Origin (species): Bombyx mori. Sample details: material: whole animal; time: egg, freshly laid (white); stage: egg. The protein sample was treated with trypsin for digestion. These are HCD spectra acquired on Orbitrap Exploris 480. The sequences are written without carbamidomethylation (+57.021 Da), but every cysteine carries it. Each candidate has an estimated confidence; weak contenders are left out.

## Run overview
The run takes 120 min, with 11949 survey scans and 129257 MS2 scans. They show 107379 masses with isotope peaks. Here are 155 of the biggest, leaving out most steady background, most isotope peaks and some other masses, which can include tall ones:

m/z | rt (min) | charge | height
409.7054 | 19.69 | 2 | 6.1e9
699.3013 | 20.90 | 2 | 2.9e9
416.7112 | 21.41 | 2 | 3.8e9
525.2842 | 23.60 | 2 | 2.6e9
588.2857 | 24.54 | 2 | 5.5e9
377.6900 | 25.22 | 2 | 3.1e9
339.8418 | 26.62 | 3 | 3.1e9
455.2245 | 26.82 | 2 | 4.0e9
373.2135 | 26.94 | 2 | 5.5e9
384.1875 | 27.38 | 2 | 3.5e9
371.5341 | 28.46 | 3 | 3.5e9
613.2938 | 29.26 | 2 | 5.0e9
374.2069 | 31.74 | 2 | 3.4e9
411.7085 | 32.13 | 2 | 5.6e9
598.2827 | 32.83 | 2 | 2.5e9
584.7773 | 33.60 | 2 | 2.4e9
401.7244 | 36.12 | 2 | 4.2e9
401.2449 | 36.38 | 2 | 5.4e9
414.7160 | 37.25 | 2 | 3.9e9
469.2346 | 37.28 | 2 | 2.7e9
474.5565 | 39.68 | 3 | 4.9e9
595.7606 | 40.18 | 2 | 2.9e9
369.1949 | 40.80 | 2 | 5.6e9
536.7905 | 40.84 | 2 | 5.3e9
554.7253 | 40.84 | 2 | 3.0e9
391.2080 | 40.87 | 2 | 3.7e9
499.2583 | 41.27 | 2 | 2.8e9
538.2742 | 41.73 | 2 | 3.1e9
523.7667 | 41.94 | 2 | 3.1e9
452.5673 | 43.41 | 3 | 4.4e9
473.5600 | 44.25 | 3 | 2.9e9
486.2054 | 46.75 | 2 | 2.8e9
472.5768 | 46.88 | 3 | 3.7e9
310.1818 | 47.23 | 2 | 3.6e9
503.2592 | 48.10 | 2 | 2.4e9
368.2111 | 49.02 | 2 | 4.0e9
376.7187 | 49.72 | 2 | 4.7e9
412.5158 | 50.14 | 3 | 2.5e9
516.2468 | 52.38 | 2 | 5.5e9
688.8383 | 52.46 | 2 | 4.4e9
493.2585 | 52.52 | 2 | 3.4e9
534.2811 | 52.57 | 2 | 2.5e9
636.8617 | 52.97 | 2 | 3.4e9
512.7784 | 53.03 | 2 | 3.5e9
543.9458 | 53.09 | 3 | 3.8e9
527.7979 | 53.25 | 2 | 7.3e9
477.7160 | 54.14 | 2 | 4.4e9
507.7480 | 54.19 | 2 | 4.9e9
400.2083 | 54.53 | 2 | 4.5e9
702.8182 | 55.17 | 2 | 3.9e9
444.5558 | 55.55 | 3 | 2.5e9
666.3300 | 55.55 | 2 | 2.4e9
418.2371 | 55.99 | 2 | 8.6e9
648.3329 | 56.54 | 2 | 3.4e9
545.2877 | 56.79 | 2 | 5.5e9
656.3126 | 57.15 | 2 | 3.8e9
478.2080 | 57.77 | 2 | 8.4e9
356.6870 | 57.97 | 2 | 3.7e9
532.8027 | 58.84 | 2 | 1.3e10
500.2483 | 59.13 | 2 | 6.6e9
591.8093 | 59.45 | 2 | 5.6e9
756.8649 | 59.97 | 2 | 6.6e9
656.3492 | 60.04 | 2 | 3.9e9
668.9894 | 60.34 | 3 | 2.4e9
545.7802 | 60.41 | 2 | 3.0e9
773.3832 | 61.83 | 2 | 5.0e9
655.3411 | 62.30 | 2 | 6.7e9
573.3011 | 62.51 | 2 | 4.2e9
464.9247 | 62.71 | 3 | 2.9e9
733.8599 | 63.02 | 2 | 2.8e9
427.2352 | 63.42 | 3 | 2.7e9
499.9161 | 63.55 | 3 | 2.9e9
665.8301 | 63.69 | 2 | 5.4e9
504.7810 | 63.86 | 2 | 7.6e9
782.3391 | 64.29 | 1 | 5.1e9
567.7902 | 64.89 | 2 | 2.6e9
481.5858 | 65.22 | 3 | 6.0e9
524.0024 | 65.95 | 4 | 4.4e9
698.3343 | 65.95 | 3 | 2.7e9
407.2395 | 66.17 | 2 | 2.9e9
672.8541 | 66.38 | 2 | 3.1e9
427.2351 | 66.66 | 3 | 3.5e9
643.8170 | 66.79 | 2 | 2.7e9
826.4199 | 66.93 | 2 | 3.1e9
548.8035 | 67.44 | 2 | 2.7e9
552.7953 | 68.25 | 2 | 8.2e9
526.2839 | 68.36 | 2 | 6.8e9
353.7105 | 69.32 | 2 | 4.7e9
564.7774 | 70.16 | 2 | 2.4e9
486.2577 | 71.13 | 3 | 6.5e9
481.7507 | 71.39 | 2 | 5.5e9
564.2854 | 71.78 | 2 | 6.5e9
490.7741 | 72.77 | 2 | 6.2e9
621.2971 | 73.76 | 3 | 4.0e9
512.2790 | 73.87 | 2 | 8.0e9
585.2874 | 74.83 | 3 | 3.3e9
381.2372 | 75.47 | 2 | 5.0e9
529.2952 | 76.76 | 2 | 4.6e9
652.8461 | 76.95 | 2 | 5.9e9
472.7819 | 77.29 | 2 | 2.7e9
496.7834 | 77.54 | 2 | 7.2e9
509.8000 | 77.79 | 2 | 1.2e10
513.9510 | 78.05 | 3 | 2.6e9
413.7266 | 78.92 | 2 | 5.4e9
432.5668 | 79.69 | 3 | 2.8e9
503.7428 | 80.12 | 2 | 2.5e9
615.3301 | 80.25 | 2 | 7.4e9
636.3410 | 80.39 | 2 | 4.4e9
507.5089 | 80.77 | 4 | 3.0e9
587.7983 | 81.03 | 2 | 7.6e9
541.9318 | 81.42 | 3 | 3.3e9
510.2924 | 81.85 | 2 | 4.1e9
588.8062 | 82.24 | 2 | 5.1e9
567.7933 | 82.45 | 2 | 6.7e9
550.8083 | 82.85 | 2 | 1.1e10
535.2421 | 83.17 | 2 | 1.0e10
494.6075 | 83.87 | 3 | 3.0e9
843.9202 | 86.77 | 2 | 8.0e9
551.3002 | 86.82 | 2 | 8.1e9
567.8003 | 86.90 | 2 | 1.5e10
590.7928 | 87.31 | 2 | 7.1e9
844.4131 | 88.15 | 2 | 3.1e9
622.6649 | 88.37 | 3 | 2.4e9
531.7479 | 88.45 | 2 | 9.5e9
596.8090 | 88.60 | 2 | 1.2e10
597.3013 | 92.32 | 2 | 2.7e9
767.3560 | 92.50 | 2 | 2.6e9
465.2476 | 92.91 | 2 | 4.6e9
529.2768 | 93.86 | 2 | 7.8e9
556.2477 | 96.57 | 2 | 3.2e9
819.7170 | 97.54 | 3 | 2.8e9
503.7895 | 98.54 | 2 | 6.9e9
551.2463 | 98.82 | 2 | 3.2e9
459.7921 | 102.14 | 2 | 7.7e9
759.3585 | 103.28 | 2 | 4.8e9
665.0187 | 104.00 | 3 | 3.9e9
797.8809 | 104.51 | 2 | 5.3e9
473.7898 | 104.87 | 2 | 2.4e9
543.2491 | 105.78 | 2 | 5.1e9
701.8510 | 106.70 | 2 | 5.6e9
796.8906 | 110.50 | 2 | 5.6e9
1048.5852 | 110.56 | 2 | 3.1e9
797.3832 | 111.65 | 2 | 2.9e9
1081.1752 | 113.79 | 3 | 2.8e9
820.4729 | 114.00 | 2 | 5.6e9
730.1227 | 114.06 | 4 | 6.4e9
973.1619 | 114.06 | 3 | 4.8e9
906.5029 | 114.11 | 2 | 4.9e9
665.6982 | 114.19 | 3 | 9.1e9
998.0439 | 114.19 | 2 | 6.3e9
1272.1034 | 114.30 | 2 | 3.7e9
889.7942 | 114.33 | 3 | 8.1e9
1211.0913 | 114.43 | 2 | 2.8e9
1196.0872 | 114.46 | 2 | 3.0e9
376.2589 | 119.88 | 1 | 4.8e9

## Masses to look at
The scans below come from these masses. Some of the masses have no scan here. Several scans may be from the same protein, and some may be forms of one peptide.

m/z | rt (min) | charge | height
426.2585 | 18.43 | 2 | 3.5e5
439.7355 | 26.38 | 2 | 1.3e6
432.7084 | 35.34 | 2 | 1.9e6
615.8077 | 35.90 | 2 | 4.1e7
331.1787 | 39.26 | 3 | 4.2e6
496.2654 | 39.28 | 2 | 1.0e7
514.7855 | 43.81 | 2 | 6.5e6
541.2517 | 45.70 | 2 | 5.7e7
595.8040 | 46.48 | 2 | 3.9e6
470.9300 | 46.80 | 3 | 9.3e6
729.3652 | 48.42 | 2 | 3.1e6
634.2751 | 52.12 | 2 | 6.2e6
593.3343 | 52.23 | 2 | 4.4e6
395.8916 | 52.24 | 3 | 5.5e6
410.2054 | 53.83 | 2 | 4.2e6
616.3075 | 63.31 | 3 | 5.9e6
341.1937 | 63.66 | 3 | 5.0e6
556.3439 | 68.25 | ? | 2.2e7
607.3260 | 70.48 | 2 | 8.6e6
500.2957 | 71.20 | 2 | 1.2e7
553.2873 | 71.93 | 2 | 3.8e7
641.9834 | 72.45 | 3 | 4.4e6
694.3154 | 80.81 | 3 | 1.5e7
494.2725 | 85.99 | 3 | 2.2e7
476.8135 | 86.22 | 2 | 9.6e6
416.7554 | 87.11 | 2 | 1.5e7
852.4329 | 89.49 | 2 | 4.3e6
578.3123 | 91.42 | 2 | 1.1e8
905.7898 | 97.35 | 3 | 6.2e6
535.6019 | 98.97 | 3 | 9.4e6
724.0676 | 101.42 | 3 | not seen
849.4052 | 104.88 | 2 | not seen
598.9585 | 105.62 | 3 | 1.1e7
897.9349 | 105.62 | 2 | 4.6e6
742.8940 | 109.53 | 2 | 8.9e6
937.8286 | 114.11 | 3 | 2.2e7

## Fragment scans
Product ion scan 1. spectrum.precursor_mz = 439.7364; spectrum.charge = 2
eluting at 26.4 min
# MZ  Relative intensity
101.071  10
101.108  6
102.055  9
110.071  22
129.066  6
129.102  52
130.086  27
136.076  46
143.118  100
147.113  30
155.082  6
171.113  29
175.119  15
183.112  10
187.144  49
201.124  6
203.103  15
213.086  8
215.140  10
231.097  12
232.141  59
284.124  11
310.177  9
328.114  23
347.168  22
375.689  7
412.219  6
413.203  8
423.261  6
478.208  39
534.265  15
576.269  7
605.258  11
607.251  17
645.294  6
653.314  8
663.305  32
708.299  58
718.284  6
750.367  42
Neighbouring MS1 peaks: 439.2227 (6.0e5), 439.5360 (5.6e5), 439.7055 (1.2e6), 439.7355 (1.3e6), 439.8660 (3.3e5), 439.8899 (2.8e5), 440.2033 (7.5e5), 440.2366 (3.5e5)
Top hit: KPDDLYK 99%
Fragment annotation: 147.113 y1; 310.177 y2; 423.261 y3; 653.314 y5; 750.367 y6; 375.689 y6^2; 129.102 y1-18; 130.086 y1-17; 101.108 a1; 328.114 internal-PDD; 136.076 imm Y

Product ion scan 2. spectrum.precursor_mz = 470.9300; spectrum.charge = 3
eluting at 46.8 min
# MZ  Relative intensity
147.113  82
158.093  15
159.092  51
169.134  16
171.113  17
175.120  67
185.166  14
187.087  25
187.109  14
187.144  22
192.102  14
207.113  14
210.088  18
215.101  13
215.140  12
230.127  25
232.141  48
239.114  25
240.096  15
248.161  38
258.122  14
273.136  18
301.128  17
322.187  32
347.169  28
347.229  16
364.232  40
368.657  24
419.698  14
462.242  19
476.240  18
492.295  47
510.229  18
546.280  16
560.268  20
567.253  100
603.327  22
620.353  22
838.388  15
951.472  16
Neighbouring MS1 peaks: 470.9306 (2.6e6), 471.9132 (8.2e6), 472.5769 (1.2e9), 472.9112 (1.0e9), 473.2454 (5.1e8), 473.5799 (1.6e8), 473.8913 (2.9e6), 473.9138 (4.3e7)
Top hit: LTHYHEGLLVTK 99%
Fragment annotation: 147.113 y1; 248.161 y2; 347.229 y3; 215.140 b2; 838.388 b7; 419.698 b7^2; 951.472 b8; 476.240 b8^2; 187.144 a2

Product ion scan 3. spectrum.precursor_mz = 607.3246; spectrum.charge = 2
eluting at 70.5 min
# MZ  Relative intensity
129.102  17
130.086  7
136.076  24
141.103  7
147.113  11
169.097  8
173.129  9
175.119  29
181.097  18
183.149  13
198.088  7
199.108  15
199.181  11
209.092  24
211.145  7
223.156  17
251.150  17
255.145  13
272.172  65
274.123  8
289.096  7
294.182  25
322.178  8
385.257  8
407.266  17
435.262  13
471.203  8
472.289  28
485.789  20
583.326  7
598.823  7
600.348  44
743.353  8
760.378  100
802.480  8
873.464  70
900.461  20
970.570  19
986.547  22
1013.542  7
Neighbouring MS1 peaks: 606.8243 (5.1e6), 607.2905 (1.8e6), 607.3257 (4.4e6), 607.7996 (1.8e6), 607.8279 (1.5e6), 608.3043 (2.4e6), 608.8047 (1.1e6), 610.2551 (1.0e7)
Top hit: EPILCQSIPR isolated at M+1 99%
Fragment annotation: 175.119 y1; 272.172 y2; 385.257 y3; 472.289 y4; 600.348 y5; 760.378 y6; 873.464 y7; 986.547 y8; 255.145 y2-17; 583.326 y5-17; 743.353 y6-17; 209.092 b2-18; 322.178 b3-18; 435.262 b4-18; 199.108 a2; 183.149 internal-PI-28; 211.145 internal-PI; 274.123 internal-LC; 289.096 internal-CQ

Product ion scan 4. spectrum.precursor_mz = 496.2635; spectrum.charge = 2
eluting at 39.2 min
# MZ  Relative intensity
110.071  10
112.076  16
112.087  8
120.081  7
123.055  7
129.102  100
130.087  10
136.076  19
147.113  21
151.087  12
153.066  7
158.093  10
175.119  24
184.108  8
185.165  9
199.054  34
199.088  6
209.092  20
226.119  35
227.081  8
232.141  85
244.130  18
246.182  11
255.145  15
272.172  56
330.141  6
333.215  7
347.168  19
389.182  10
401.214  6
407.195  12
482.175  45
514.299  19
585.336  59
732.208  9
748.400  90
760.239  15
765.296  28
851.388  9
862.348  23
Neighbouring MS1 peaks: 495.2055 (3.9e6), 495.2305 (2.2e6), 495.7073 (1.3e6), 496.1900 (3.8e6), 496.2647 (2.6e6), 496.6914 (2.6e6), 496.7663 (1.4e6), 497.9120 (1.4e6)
Top hit: DKYALEPR 99%
Fragment annotation: 175.119 y1; 272.172 y2; 401.214 y3; 514.299 y4; 585.336 y5; 748.400 y6; 244.130 b2; 407.195 b3; 158.093 y1-17; 255.145 y2-17; 226.119 b2-18; 389.182 b3-18; 112.087 imm R-17; 136.076 imm Y

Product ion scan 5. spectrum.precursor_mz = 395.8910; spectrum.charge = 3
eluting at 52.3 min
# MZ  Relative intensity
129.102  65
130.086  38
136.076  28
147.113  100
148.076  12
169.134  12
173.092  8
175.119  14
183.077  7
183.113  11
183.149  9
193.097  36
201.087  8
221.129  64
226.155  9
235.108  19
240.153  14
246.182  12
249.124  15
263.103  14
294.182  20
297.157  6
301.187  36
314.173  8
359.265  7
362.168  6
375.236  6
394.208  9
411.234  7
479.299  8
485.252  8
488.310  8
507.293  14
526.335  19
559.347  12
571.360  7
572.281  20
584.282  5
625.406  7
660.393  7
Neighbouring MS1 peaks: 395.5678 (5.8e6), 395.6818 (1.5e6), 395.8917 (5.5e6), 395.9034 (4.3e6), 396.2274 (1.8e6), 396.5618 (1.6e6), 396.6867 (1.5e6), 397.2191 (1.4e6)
Top hit: AQDFVVPKPGK 90%
Fragment annotation: 147.113 y1; 301.187 y3; 526.335 y5; 625.406 y6; 129.102 y1-18; 130.086 y1-17; 183.077 b2-17; 362.168 internal-DFV

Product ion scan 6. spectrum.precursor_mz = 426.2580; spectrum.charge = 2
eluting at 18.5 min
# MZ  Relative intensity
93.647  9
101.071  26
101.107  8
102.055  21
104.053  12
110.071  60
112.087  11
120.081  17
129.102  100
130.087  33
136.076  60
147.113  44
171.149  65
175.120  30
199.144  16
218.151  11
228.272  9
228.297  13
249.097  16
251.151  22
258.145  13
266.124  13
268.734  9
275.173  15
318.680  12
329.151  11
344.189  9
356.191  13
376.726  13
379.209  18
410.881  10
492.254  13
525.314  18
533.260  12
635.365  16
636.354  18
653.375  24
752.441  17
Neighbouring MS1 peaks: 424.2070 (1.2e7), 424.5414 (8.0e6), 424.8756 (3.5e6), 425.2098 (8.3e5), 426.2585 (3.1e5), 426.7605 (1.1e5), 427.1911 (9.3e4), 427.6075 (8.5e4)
Top hit: VVQHLQK 90%
Fragment annotation: 147.113 y1; 275.173 y2; 525.314 y4; 653.375 y5; 752.441 y6; 376.726 y6^2; 199.144 b2; 129.102 y1-18; 130.087 y1-17; 258.145 y2-17; 636.354 y5-17; 318.680 y5-17^2; 171.149 a2; 251.151 internal-HL; 266.124 internal-QH; 379.209 internal-QHL; 101.071 imm Q; 101.107 imm K; 110.071 imm H

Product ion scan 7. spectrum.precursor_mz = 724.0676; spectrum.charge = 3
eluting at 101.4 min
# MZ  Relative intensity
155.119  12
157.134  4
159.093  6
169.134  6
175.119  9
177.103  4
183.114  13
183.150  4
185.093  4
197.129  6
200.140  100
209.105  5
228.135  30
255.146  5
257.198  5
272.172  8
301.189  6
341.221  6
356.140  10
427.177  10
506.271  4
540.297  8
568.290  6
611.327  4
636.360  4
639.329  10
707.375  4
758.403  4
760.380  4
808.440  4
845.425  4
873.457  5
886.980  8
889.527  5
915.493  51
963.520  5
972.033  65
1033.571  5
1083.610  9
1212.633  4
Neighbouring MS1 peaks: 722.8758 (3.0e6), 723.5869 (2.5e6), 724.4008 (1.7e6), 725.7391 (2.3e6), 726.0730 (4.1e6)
Top hit: NILGGTVFREPILCQSIPR 99%
Fragment annotation: 175.119 y1; 272.172 y2; 760.380 y6; 873.457 y7; 1083.610 y9; 1212.633 y10; 758.403 y12^2; 886.980 y15^2; 915.493 y16^2; 972.033 y17^2; 228.135 b2; 341.221 b3; 255.146 y2-17; 963.520 y17-17^2; 200.140 a2

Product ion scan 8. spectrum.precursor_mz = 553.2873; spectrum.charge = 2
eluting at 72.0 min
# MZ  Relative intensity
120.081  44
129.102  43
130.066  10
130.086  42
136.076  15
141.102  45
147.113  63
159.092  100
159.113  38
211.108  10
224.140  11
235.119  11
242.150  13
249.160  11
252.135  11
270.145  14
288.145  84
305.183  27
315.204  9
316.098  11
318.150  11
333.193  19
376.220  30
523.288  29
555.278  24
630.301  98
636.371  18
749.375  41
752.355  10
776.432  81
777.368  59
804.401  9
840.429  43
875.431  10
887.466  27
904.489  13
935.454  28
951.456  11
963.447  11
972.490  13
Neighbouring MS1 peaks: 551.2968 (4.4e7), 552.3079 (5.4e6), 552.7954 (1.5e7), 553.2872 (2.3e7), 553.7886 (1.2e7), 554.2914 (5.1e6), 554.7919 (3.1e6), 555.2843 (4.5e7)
Top hit: no confident match

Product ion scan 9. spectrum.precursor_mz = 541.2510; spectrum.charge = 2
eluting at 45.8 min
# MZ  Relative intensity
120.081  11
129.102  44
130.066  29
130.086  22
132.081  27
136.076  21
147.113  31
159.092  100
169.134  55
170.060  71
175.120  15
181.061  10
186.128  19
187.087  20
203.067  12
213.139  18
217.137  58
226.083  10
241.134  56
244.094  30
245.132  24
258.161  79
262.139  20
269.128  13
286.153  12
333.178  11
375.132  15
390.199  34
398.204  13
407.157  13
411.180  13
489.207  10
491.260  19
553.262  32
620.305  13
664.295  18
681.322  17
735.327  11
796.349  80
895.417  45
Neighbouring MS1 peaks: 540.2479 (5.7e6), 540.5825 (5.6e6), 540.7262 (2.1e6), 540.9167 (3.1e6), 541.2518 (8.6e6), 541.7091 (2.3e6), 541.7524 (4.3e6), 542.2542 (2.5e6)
Top hit: WVDQYGADK 99%
Fragment annotation: 147.113 y1; 262.139 y2; 333.178 y3; 390.199 y4; 553.262 y5; 681.322 y6; 796.349 y7; 895.417 y8; 286.153 b2; 129.102 y1-18; 130.086 y1-17; 187.087 y4-17^2; 664.295 y6-17; 258.161 a2; 244.094 internal-DQ; 407.157 internal-DQY; 136.076 imm Y; 159.092 imm W
Likely co-fragmented peptide: SWHVVM(+15.99)QDESTQR (3+), giving 175.120 y1; 411.180 b3; 491.260 y4; 620.305 y5; 735.327 y6

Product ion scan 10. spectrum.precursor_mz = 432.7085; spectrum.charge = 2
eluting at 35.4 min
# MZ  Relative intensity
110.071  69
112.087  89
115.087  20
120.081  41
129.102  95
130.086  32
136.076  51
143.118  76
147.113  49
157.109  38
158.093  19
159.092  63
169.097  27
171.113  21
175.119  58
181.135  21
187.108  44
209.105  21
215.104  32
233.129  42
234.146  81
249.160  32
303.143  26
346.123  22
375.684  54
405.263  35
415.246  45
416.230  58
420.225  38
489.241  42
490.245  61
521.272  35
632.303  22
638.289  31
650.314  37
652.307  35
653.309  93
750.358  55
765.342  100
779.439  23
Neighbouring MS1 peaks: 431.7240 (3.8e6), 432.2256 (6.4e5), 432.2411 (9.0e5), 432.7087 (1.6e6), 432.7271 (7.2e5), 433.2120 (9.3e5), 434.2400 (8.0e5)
Top hit: VDETWSK 99%
Fragment annotation: 147.113 y1; 234.146 y2; 420.225 y3; 521.272 y4; 650.314 y5; 765.342 y6; 215.104 b2; 129.102 y1-18; 130.086 y1-17; 632.303 y5-18; 187.108 a2; 346.123 internal-DET; 159.092 imm W

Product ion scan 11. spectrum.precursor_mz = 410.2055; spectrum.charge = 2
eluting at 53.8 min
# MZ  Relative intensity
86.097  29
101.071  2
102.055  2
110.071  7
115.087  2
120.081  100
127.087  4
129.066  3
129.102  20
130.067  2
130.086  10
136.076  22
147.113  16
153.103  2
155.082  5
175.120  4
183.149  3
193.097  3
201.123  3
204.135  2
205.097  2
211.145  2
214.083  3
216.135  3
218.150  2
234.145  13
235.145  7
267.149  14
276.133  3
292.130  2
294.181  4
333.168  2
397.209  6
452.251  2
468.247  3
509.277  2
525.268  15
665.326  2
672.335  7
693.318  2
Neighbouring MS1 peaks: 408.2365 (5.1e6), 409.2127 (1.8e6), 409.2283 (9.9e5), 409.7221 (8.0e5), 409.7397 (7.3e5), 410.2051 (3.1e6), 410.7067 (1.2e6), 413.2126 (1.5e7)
Top hit: FFGAYSK 99%
Fragment annotation: 147.113 y1; 234.145 y2; 397.209 y3; 468.247 y4; 525.268 y5; 672.335 y6; 129.102 y1-18; 130.086 y1-17; 216.135 y2-18; 267.149 a2; 101.071 internal-GA-28; 129.066 internal-GA; 205.097 internal-FG; 276.133 internal-FGA; 292.130 internal-GAY; 120.081 imm F; 136.076 imm Y

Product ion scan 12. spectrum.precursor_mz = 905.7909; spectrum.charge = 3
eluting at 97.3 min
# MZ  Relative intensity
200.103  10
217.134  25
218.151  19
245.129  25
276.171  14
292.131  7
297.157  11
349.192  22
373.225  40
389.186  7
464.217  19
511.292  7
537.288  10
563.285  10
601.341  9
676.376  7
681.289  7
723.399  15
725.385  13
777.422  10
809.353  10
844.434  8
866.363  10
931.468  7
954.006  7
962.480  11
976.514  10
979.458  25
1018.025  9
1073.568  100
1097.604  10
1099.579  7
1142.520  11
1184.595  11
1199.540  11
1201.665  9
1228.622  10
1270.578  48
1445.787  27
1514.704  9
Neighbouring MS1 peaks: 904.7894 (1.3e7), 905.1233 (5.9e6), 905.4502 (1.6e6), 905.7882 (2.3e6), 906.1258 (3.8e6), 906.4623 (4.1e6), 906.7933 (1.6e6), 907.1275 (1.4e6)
Top hit: KMEEYQGLYGAPFKPAQTLVDMAK 99%
Fragment annotation: 218.151 y2; 349.192 y3; 464.217 y4; 563.285 y5; 676.376 y6; 777.422 y7; 976.514 y9; 1073.568 y10; 537.288 y10^2; 1201.665 y11; 601.341 y11^2; 1445.787 y13; 723.399 y13^2; 954.006 y18^2; 1018.025 y19^2; 1099.579 y20^2; 1228.622 y22^2; 389.186 b3; 681.289 b5; 809.353 b6; 866.363 b7; 979.458 b8; 1142.520 b9; 1199.540 b10; 1270.578 b11; 1514.704 b13; 200.103 internal-AQ; 217.134 internal-PF-28; 245.129 internal-PF; 276.171 internal-FK; 292.131 internal-YQ; 297.157 internal-PAQ; 373.225 internal-PFK; 511.292 internal-PAQTL

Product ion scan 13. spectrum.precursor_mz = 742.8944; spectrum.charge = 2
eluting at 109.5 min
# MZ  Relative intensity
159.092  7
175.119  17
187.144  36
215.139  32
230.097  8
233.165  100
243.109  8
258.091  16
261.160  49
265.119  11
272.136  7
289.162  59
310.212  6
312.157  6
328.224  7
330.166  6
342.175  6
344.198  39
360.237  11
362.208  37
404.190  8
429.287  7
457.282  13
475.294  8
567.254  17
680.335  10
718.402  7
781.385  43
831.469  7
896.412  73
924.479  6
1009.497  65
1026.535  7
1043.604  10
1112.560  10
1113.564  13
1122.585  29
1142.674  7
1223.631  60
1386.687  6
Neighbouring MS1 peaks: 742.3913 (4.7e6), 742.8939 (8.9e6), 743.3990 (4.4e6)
Top hit: FITLIDTLYDNR isolated at M+1 99%
Fragment annotation: 175.119 y1; 289.162 y2; 404.190 y3; 567.254 y4; 680.335 y5; 781.385 y6; 896.412 y7; 1009.497 y8; 1122.585 y9; 1223.631 y10; 261.160 b2; 362.208 b3; 475.294 b4; 272.136 y2-17; 344.198 b3-18; 457.282 b4-18; 233.165 a2; 187.144 internal-IT-28; 215.139 internal-IT; 310.212 internal-ITL-18; 312.157 internal-IDT-18; 328.224 internal-ITL; 330.166 internal-IDT

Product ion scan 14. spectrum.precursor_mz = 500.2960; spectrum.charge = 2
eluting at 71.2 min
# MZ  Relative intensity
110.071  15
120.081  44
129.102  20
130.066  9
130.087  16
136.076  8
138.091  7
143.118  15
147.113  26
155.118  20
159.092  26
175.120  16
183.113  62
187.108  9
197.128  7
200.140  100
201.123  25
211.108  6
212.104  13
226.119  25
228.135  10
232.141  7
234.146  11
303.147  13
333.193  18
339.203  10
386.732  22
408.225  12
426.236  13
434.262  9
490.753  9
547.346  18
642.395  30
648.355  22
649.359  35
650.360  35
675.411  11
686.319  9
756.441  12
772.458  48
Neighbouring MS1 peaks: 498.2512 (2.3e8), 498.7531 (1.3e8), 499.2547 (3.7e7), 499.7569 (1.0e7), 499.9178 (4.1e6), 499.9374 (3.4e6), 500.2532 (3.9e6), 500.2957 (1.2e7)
Top hit: NLPQLSISK 99%
Fragment annotation: 147.113 y1; 234.146 y2; 434.262 y4; 547.346 y5; 675.411 y6; 772.458 y7; 386.732 y7^2; 228.135 b2; 129.102 y1-18; 130.087 y1-17; 211.108 b2-17; 200.140 a2; 339.203 internal-LPQ; 426.236 internal-PQLS

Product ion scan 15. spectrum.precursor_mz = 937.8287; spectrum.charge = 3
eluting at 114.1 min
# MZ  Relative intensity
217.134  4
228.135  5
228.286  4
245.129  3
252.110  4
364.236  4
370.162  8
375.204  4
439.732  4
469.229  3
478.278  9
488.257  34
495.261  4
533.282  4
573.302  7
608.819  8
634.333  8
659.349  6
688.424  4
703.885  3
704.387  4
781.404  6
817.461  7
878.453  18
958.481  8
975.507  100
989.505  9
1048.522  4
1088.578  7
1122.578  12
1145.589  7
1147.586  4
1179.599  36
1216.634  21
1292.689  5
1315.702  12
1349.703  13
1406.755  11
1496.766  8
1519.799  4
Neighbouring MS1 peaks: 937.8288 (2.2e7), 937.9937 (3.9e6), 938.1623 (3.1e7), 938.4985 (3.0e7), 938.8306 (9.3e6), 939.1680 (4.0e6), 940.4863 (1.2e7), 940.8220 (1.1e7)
Top hit: ILHNPLEGDVGAVFGLGFPPFTGGPFR 99%
Fragment annotation: 533.282 y5; 634.333 y6; 781.404 y7; 878.453 y8; 439.732 y8^2; 975.507 y9; 488.257 y9^2; 1122.578 y10; 1179.599 y11; 1292.689 y12; 1349.703 y13; 1496.766 y14; 364.236 b3; 478.278 b4; 688.424 b6; 817.461 b7; 989.505 b9; 495.261 b9^2; 1088.578 b10; 1145.589 b11; 573.302 b11^2; 1216.634 b12; 608.819 b12^2; 1315.702 b13; 1519.799 b15; 958.481 y9-17; 217.134 internal-FP-28; 228.135 internal-VGA; 245.129 internal-FP; 252.110 internal-HN; 375.204 internal-GAVF

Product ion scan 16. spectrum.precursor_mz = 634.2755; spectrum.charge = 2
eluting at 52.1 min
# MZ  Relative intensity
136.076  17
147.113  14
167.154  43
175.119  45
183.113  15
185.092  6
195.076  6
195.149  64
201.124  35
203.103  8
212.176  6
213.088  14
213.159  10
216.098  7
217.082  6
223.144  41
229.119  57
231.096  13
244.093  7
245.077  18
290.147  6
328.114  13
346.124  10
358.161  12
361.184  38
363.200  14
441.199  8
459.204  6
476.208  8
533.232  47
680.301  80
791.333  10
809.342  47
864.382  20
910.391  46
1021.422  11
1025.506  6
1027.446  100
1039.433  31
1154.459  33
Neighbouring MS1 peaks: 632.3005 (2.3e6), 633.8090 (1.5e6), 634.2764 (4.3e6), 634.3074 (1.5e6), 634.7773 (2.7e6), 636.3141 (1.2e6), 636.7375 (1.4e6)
Top hit: LDETEFGDADR 99%
Fragment annotation: 175.119 y1; 290.147 y2; 361.184 y3; 476.208 y4; 533.232 y5; 680.301 y6; 809.342 y7; 910.391 y8; 1039.433 y9; 1154.459 y10; 229.119 b2; 358.161 b3; 459.204 b4; 791.333 y7-18; 1021.422 y9-18; 441.199 b4-18; 201.124 a2; 203.103 internal-ET-28; 213.088 internal-ET-18; 217.082 internal-DE-28; 231.096 internal-ET; 244.093 internal-GDA; 245.077 internal-DE; 328.114 internal-DET-18; 346.124 internal-DET

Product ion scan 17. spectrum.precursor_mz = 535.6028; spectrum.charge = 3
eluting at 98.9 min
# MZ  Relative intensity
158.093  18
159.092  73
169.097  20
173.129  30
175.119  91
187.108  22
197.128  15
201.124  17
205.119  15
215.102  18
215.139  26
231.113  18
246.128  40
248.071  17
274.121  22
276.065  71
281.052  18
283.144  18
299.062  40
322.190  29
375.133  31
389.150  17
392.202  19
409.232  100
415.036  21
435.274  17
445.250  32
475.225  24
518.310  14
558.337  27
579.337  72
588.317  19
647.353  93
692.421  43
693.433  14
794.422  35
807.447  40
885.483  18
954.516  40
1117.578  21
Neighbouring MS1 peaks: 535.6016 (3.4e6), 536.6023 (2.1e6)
Top hit: VDCLYFDLGLPHR 99%
Fragment annotation: 175.119 y1; 409.232 y3; 205.119 y3^2; 579.337 y5; 692.421 y6; 807.447 y7; 954.516 y8; 1117.578 y9; 215.102 b2; 375.133 b3; 158.093 y1-17; 392.202 y3-17; 187.108 a2; 246.128 internal-CL-28; 248.071 internal-DC-28; 274.121 internal-CL; 276.065 internal-DC; 389.150 internal-DCL

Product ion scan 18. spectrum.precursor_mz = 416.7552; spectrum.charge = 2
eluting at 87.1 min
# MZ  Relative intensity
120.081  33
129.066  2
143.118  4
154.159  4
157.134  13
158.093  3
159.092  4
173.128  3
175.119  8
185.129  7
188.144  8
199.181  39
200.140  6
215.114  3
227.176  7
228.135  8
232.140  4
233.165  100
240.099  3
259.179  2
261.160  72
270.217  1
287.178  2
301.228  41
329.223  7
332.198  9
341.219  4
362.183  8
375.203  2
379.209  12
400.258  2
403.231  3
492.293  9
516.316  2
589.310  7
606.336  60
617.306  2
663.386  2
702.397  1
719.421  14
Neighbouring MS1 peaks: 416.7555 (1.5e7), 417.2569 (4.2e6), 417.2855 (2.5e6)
Top hit: IINIFGR 98%
Fragment annotation: 175.119 y1; 232.140 y2; 379.209 y3; 492.293 y4; 606.336 y5; 719.421 y6; 227.176 b2; 341.219 b3; 158.093 y1-17; 215.114 y2-17; 362.183 y3-17; 589.310 y5-17; 702.397 y6-17; 199.181 a2; 200.140 internal-IN-28; 228.135 internal-IN; 233.165 internal-IF-28; 261.160 internal-IF; 375.203 internal-NIF; 120.081 imm F

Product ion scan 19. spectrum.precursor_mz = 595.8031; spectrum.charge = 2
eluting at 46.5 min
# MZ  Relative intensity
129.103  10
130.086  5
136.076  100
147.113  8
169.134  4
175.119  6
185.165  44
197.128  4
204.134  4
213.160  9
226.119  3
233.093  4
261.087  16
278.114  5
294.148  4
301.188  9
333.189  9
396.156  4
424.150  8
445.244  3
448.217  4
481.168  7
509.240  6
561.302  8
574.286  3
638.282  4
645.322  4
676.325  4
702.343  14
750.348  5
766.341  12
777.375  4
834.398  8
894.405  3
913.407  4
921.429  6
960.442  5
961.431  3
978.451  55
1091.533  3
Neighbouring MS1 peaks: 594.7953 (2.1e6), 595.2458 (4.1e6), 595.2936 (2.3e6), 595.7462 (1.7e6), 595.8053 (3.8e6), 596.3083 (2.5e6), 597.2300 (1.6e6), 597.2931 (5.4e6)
Top hit: VIGSGTN(+0.98)LDSAR 99%
Fragment annotation: 175.119 y1; 333.189 y3; 448.217 y4; 561.302 y5; 676.325 y6; 777.375 y7; 834.398 y8; 921.429 y9; 978.451 y10; 1091.533 y11; 213.160 b2; 960.442 y10-18; 961.431 y10-17; 185.165 a2

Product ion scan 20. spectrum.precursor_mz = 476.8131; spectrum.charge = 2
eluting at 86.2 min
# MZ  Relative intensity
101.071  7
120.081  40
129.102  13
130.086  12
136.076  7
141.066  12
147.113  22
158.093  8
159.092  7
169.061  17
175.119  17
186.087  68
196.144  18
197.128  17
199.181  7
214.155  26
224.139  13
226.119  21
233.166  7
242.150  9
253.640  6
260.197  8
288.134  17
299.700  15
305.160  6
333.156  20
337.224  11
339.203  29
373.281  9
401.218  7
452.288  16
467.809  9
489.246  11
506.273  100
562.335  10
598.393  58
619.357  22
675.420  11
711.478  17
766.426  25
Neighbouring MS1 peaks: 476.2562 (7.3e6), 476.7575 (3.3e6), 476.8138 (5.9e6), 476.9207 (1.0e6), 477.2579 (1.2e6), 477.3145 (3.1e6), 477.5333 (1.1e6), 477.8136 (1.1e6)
Top hit: QIIPQLIK 99%
Fragment annotation: 147.113 y1; 260.197 y2; 373.281 y3; 598.393 y5; 299.700 y5^2; 711.478 y6; 242.150 b2; 452.288 b4; 129.102 y1-18; 130.086 y1-17; 224.139 b2-18; 337.224 b3-18; 562.335 b5-18; 675.420 b6-18; 101.071 a1; 214.155 a2; 467.809 prec-18^2; 339.203 internal-IPQ
Likely co-fragmented peptide: ANFLPSFR (2+), giving 175.119 y1; 186.087 b2; 333.156 b3; 506.273 y4; 619.357 y5; 766.426 y6

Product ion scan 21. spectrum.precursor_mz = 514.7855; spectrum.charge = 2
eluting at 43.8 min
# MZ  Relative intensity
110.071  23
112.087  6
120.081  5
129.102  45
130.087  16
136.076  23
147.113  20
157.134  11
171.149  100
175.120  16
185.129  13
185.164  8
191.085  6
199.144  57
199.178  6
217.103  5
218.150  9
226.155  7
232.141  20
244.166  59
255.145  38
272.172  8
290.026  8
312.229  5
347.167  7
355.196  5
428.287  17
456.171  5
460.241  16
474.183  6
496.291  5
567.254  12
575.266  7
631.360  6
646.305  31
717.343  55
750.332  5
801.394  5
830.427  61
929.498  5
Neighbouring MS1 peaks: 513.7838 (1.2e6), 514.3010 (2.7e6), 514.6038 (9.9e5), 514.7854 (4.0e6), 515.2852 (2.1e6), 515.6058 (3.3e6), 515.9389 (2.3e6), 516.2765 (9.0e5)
Top hit: VVIAADSEPK 99%
Fragment annotation: 147.113 y1; 244.166 y2; 460.241 y4; 575.266 y5; 646.305 y6; 717.343 y7; 830.427 y8; 929.498 y9; 199.144 b2; 312.229 b3; 129.102 y1-18; 130.087 y1-17; 226.155 y2-18; 355.196 y3-18; 171.149 a2; 157.134 internal-IA-28; 185.129 internal-IA

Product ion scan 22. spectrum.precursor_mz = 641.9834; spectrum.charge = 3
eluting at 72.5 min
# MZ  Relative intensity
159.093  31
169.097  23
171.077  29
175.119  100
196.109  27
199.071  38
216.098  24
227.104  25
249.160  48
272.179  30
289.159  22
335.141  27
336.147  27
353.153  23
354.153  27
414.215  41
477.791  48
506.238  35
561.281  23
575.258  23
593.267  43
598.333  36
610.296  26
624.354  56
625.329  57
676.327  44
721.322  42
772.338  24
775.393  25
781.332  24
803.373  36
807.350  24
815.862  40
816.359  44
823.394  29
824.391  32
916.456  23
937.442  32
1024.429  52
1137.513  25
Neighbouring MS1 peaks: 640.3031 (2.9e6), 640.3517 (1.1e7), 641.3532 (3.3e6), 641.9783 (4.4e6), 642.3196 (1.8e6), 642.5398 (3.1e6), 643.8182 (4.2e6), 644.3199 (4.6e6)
Top hit: YLHPEYLANFEEDRK 90%
Fragment annotation: 676.327 y5; 823.394 y6; 937.442 y7; 561.281 y9^2; 824.391 y13^2; 414.215 b3; 803.373 b6; 916.456 b7; 249.160 a2

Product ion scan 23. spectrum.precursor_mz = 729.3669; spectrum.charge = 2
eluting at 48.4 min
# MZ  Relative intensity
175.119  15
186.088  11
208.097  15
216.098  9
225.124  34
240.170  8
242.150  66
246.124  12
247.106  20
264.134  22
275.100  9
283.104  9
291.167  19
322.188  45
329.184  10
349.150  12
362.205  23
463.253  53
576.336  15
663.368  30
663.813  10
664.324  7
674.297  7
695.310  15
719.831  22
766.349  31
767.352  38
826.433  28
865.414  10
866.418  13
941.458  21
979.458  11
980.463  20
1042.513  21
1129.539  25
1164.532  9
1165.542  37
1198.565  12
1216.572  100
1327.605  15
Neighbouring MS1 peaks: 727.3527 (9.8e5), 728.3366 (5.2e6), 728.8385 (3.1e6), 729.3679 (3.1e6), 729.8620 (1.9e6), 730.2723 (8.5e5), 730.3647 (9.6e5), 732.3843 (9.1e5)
Top hit: IQSSTDYSITAGSK 90%
Fragment annotation: 291.167 y3; 362.205 y4; 463.253 y5; 576.336 y6; 663.368 y7; 826.433 y8; 941.458 y9; 1042.513 y10; 1129.539 y11; 1216.572 y12; 242.150 b2; 329.184 b3; 1198.565 y12-18; 1327.605 y13-17; 663.813 y13-18^2; 225.124 b2-17; 216.098 internal-QS

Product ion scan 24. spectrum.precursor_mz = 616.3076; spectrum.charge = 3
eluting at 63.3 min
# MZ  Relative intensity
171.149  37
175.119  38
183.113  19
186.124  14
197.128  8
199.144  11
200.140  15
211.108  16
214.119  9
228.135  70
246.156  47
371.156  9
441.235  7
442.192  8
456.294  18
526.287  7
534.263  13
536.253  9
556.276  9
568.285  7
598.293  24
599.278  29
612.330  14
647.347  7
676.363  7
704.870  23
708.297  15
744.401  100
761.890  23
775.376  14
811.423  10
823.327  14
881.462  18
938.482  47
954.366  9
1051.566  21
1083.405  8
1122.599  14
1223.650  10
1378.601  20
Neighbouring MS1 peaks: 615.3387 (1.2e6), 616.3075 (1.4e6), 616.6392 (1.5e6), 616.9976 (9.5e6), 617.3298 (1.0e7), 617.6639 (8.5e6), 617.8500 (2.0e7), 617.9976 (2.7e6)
Top hit: VVAAKPVVEMDGDEMTR 99%
Fragment annotation: 175.119 y1; 536.253 y4; 708.297 y6; 823.327 y7; 954.366 y8; 1083.405 y9; 1378.601 y12; 199.144 b2; 171.149 a2
Likely co-fragmented peptide: LNVNGGATALGHPLGASGSR (3+), giving 228.135 b2; 534.263 y6; 647.347 y7; 744.401 y8; 881.462 y9; 938.482 y10; 1051.566 y11; 1122.599 y12; 1223.650 y13

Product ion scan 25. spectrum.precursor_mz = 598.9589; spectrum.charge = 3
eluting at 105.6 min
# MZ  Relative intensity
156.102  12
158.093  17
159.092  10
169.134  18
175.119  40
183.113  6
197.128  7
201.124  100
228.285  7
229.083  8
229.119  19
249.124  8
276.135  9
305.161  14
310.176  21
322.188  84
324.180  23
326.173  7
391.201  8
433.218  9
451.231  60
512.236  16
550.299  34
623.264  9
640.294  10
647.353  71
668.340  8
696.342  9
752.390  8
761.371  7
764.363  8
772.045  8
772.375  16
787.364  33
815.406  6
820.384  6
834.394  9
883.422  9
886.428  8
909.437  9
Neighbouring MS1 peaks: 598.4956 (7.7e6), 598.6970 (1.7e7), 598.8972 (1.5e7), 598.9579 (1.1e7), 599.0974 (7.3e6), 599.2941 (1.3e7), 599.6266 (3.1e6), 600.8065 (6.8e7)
Top hit: FKDIFEEVFQSDYK 99%
Fragment annotation: 310.176 y2; 512.236 y4; 640.294 y5; 787.364 y6; 886.428 y7; 391.201 b3; 909.437 b7; 623.264 y5-17

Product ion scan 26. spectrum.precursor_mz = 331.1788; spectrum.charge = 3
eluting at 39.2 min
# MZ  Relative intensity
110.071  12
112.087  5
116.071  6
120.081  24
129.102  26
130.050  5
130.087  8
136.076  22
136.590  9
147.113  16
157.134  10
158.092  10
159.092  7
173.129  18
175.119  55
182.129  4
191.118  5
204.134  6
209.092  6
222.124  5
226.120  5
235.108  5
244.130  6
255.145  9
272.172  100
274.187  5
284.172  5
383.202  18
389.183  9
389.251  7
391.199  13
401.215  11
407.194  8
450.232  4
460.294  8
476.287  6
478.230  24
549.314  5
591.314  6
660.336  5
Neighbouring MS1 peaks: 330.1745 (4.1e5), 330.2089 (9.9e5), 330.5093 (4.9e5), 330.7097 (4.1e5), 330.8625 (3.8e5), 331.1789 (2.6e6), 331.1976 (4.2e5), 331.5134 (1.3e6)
The same neutral mass as scan 4, at another charge and at about the same time. Recurring here: that scan's b2, b3, y1, y2 and y3.
Top hit: DKYALEPR 99%
Fragment annotation: 175.119 y1; 272.172 y2; 136.590 y2^2; 401.215 y3; 244.130 b2; 407.194 b3; 478.230 b4; 591.314 b5; 158.092 y1-17; 255.145 y2-17; 383.202 y3-18; 226.120 b2-18; 389.183 b3-18; 450.232 a4; 235.108 internal-YA; 476.287 internal-KYAL; 112.087 imm R-17; 136.076 imm Y

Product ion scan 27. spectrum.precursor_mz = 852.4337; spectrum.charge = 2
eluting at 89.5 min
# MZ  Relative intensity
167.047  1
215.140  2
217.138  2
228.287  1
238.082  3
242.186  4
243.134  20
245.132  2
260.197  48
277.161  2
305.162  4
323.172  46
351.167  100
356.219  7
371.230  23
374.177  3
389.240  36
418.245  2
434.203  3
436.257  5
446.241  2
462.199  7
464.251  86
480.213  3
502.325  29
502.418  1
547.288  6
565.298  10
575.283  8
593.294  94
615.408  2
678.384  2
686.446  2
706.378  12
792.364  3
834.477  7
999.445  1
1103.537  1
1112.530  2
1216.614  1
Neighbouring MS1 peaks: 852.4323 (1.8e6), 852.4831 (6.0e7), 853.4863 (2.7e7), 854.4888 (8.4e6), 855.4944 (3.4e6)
Top hit: unknown

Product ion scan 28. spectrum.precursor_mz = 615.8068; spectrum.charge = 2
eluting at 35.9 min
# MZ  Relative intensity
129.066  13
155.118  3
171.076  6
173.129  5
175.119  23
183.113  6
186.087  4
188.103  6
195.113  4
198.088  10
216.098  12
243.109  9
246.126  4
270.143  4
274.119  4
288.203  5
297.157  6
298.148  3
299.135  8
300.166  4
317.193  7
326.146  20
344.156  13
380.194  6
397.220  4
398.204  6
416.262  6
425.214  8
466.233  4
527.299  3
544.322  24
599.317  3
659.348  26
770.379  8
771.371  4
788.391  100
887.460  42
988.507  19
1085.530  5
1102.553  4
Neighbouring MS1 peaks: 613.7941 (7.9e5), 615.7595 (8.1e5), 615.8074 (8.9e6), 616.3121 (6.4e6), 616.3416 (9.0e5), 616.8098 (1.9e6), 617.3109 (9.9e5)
Top hit: GANTVEDQQLR 99%
Fragment annotation: 175.119 y1; 288.203 y2; 416.262 y3; 544.322 y4; 659.348 y5; 788.391 y6; 887.460 y7; 988.507 y8; 1102.553 y9; 129.066 b2; 243.109 b3; 344.156 b4; 527.299 y4-17; 770.379 y6-18; 771.371 y6-17; 1085.530 y9-17; 326.146 b4-18; 425.214 b5-18; 186.087 internal-AN; 188.103 internal-NT-28; 198.088 internal-NT-18; 216.098 internal-NT

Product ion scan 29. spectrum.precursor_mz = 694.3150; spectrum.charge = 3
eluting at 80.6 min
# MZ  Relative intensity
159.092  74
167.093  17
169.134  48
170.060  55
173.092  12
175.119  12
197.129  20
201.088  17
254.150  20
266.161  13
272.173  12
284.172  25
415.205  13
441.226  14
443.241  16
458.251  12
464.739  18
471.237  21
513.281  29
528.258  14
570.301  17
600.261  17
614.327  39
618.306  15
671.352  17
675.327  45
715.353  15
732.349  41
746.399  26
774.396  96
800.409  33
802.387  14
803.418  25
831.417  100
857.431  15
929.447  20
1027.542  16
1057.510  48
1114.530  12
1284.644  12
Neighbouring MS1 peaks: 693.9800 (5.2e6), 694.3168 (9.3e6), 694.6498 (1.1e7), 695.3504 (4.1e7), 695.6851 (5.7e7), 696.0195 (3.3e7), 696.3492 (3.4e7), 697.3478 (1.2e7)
Top hit: no confident match

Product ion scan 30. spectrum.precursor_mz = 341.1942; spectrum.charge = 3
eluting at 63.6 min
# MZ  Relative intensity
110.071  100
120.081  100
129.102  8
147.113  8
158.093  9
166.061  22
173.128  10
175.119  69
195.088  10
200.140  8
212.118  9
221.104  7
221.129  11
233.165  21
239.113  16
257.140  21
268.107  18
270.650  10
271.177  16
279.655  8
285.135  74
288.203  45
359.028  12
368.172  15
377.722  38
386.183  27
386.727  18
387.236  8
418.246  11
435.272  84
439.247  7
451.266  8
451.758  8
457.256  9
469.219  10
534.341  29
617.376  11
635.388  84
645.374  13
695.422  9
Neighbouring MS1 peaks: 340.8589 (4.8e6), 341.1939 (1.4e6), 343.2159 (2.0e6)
Top hit: TFHTVFIR isolated at M+1 99%
Fragment annotation: 175.119 y1; 288.203 y2; 435.272 y3; 534.341 y4; 635.388 y5; 386.727 y6^2; 386.183 b3; 158.093 y1-17; 271.177 y2-17; 418.246 y3-17; 617.376 y5-18; 377.722 y6-18^2; 368.172 b3-18; 469.219 b4-18; 221.129 a2; 221.104 internal-HT-18; 239.113 internal-HT; 257.140 internal-FH-28; 285.135 internal-FH; 110.071 imm H; 120.081 imm F

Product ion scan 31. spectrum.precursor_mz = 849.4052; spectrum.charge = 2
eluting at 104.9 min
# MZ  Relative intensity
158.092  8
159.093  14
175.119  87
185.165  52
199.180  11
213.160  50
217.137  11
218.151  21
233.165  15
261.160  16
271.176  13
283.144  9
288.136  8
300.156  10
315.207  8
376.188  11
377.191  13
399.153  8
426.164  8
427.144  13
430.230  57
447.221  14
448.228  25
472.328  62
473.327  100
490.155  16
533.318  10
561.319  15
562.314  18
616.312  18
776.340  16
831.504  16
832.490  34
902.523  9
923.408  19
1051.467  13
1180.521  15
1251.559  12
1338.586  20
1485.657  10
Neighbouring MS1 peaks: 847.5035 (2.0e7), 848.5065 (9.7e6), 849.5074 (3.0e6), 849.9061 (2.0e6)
Top hit: VLFSAEQFCWPDAK 99%
Fragment annotation: 218.151 y2; 430.230 y4; 616.312 y5; 776.340 y6; 923.408 y7; 1051.467 y8; 1180.521 y9; 1251.559 y10; 1338.586 y11; 1485.657 y12; 213.160 b2; 185.165 a2; 159.093 imm W

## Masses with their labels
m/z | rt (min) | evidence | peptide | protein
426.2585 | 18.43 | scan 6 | VVQHLQK | ATPase N2B (A0A8R2R6V7)
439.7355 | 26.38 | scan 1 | KPDDLYK | ATPase N2B (A0A8R2R6V7)
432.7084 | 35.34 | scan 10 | VDETWSK | LDH
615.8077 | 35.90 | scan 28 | GANTVEDQQLR | Trifunctional enzyme subunit alpha, mitochondrial (Q2F686)
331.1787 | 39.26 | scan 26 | DKYALEPR | Trifunctional enzyme subunit alpha, mitochondrial (Q2F686)
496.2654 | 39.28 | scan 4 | DKYALEPR | Trifunctional enzyme subunit alpha, mitochondrial (Q2F686)
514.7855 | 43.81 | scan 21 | VVIAADSEPK | ATPase N2B (A0A8R2R6V7)
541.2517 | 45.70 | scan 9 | WVDQYGADK | Trifunctional enzyme subunit alpha, mitochondrial (Q2F686)
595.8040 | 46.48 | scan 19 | VIGSGTN(+0.98)LDSAR | LDH
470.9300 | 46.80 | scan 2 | LTHYHEGLLVTK | procollagen-lysine 5-dioxygenase (A0A8R2GBG6)
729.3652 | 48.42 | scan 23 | IQSSTDYSITAGSK | LDH
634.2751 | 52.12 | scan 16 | LDETEFGDADR | ATPase N2B (A0A8R2R6V7)
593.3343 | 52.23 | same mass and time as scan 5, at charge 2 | AQDFVVPKPGK | Isocitrate dehydrogenase [NADP] (Q1HQ47)
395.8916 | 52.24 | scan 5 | AQDFVVPKPGK | Isocitrate dehydrogenase [NADP] (Q1HQ47)
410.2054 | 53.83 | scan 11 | FFGAYSK | procollagen-lysine 5-dioxygenase (A0A8R2GBG6)
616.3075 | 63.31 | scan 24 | VVAAKPVVEMDGDEMTR | Isocitrate dehydrogenase [NADP] (Q1HQ47)
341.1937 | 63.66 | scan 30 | TFHTVFIR isolated at M+1 | ATPase N2B (A0A8R2R6V7)
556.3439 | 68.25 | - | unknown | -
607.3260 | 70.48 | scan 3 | EPILCQSIPR isolated at M+1 | Isocitrate dehydrogenase [NADP] (Q1HQ47)
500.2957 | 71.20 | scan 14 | NLPQLSISK | ATPase N2B (A0A8R2R6V7)
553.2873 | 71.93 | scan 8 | unknown | -
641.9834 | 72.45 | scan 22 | YLHPEYLANFEEDRK | procollagen-lysine 5-dioxygenase (A0A8R2GBG6)
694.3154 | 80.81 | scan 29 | unknown | -
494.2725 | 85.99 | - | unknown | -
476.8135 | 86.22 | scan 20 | QIIPQLIK | LDH
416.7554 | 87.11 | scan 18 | IINIFGR | ATPase N2B (A0A8R2R6V7)
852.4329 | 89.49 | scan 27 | unknown | -
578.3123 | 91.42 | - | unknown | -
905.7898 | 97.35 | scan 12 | KMEEYQGLYGAPFKPAQTLVDMAK | Trifunctional enzyme subunit alpha, mitochondrial (Q2F686)
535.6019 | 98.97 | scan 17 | VDCLYFDLGLPHR | Isocitrate dehydrogenase [NADP] (Q1HQ47)
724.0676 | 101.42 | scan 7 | NILGGTVFREPILCQSIPR | Isocitrate dehydrogenase [NADP] (Q1HQ47)
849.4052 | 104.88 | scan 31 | VLFSAEQFCWPDAK | procollagen-lysine 5-dioxygenase (A0A8R2GBG6)
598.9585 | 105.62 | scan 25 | FKDIFEEVFQSDYK | Isocitrate dehydrogenase [NADP] (Q1HQ47)
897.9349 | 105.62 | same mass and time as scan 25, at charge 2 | FKDIFEEVFQSDYK | Isocitrate dehydrogenase [NADP] (Q1HQ47)
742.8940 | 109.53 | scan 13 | FITLIDTLYDNR isolated at M+1 | ATPase N2B (A0A8R2R6V7)
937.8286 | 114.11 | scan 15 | ILHNPLEGDVGAVFGLGFPPFTGGPFR | Trifunctional enzyme subunit alpha, mitochondrial (Q2F686)

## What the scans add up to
- Scans 1, 6, 13, 14, 16, 18, 21 and 30: 8 peptides of ATPase N2B (A0A8R2R6V7). These scans cover residues 69-75, 232-238, 312-318, 353-369, 377-388, 391-400 and 405-415 of its 468 residues.
- Scans 2, 11, 22 and 31: 4 peptides of procollagen-lysine 5-dioxygenase (A0A8R2GBG6). These scans cover residues 153-166, 364-370, 560-574 and 732-743 of its 755 residues.
- Scans 3, 5, 7, 17, 24 and 25: 6 peptides of Isocitrate dehydrogenase [NADP] (100101164, Q1HQ47). These scans cover residues 29-45, 62-74, 126-144, 166-176 and 246-259 of its 435 residues.
- Scans 4, 9, 12, 15, 26 and 28: 5 peptides of Trifunctional enzyme subunit alpha, mitochondrial (692820, Q2F686). These scans cover residues 656-674, 691-726 and 730-753 of its 762 residues.
- Scans 10, 19, 20 and 23: 4 peptides of L-lactate dehydrogenase (LDH, A7LBQ0). These scans cover residues 15-21, 76-89, 118-125 and 157-168 of its 331 residues.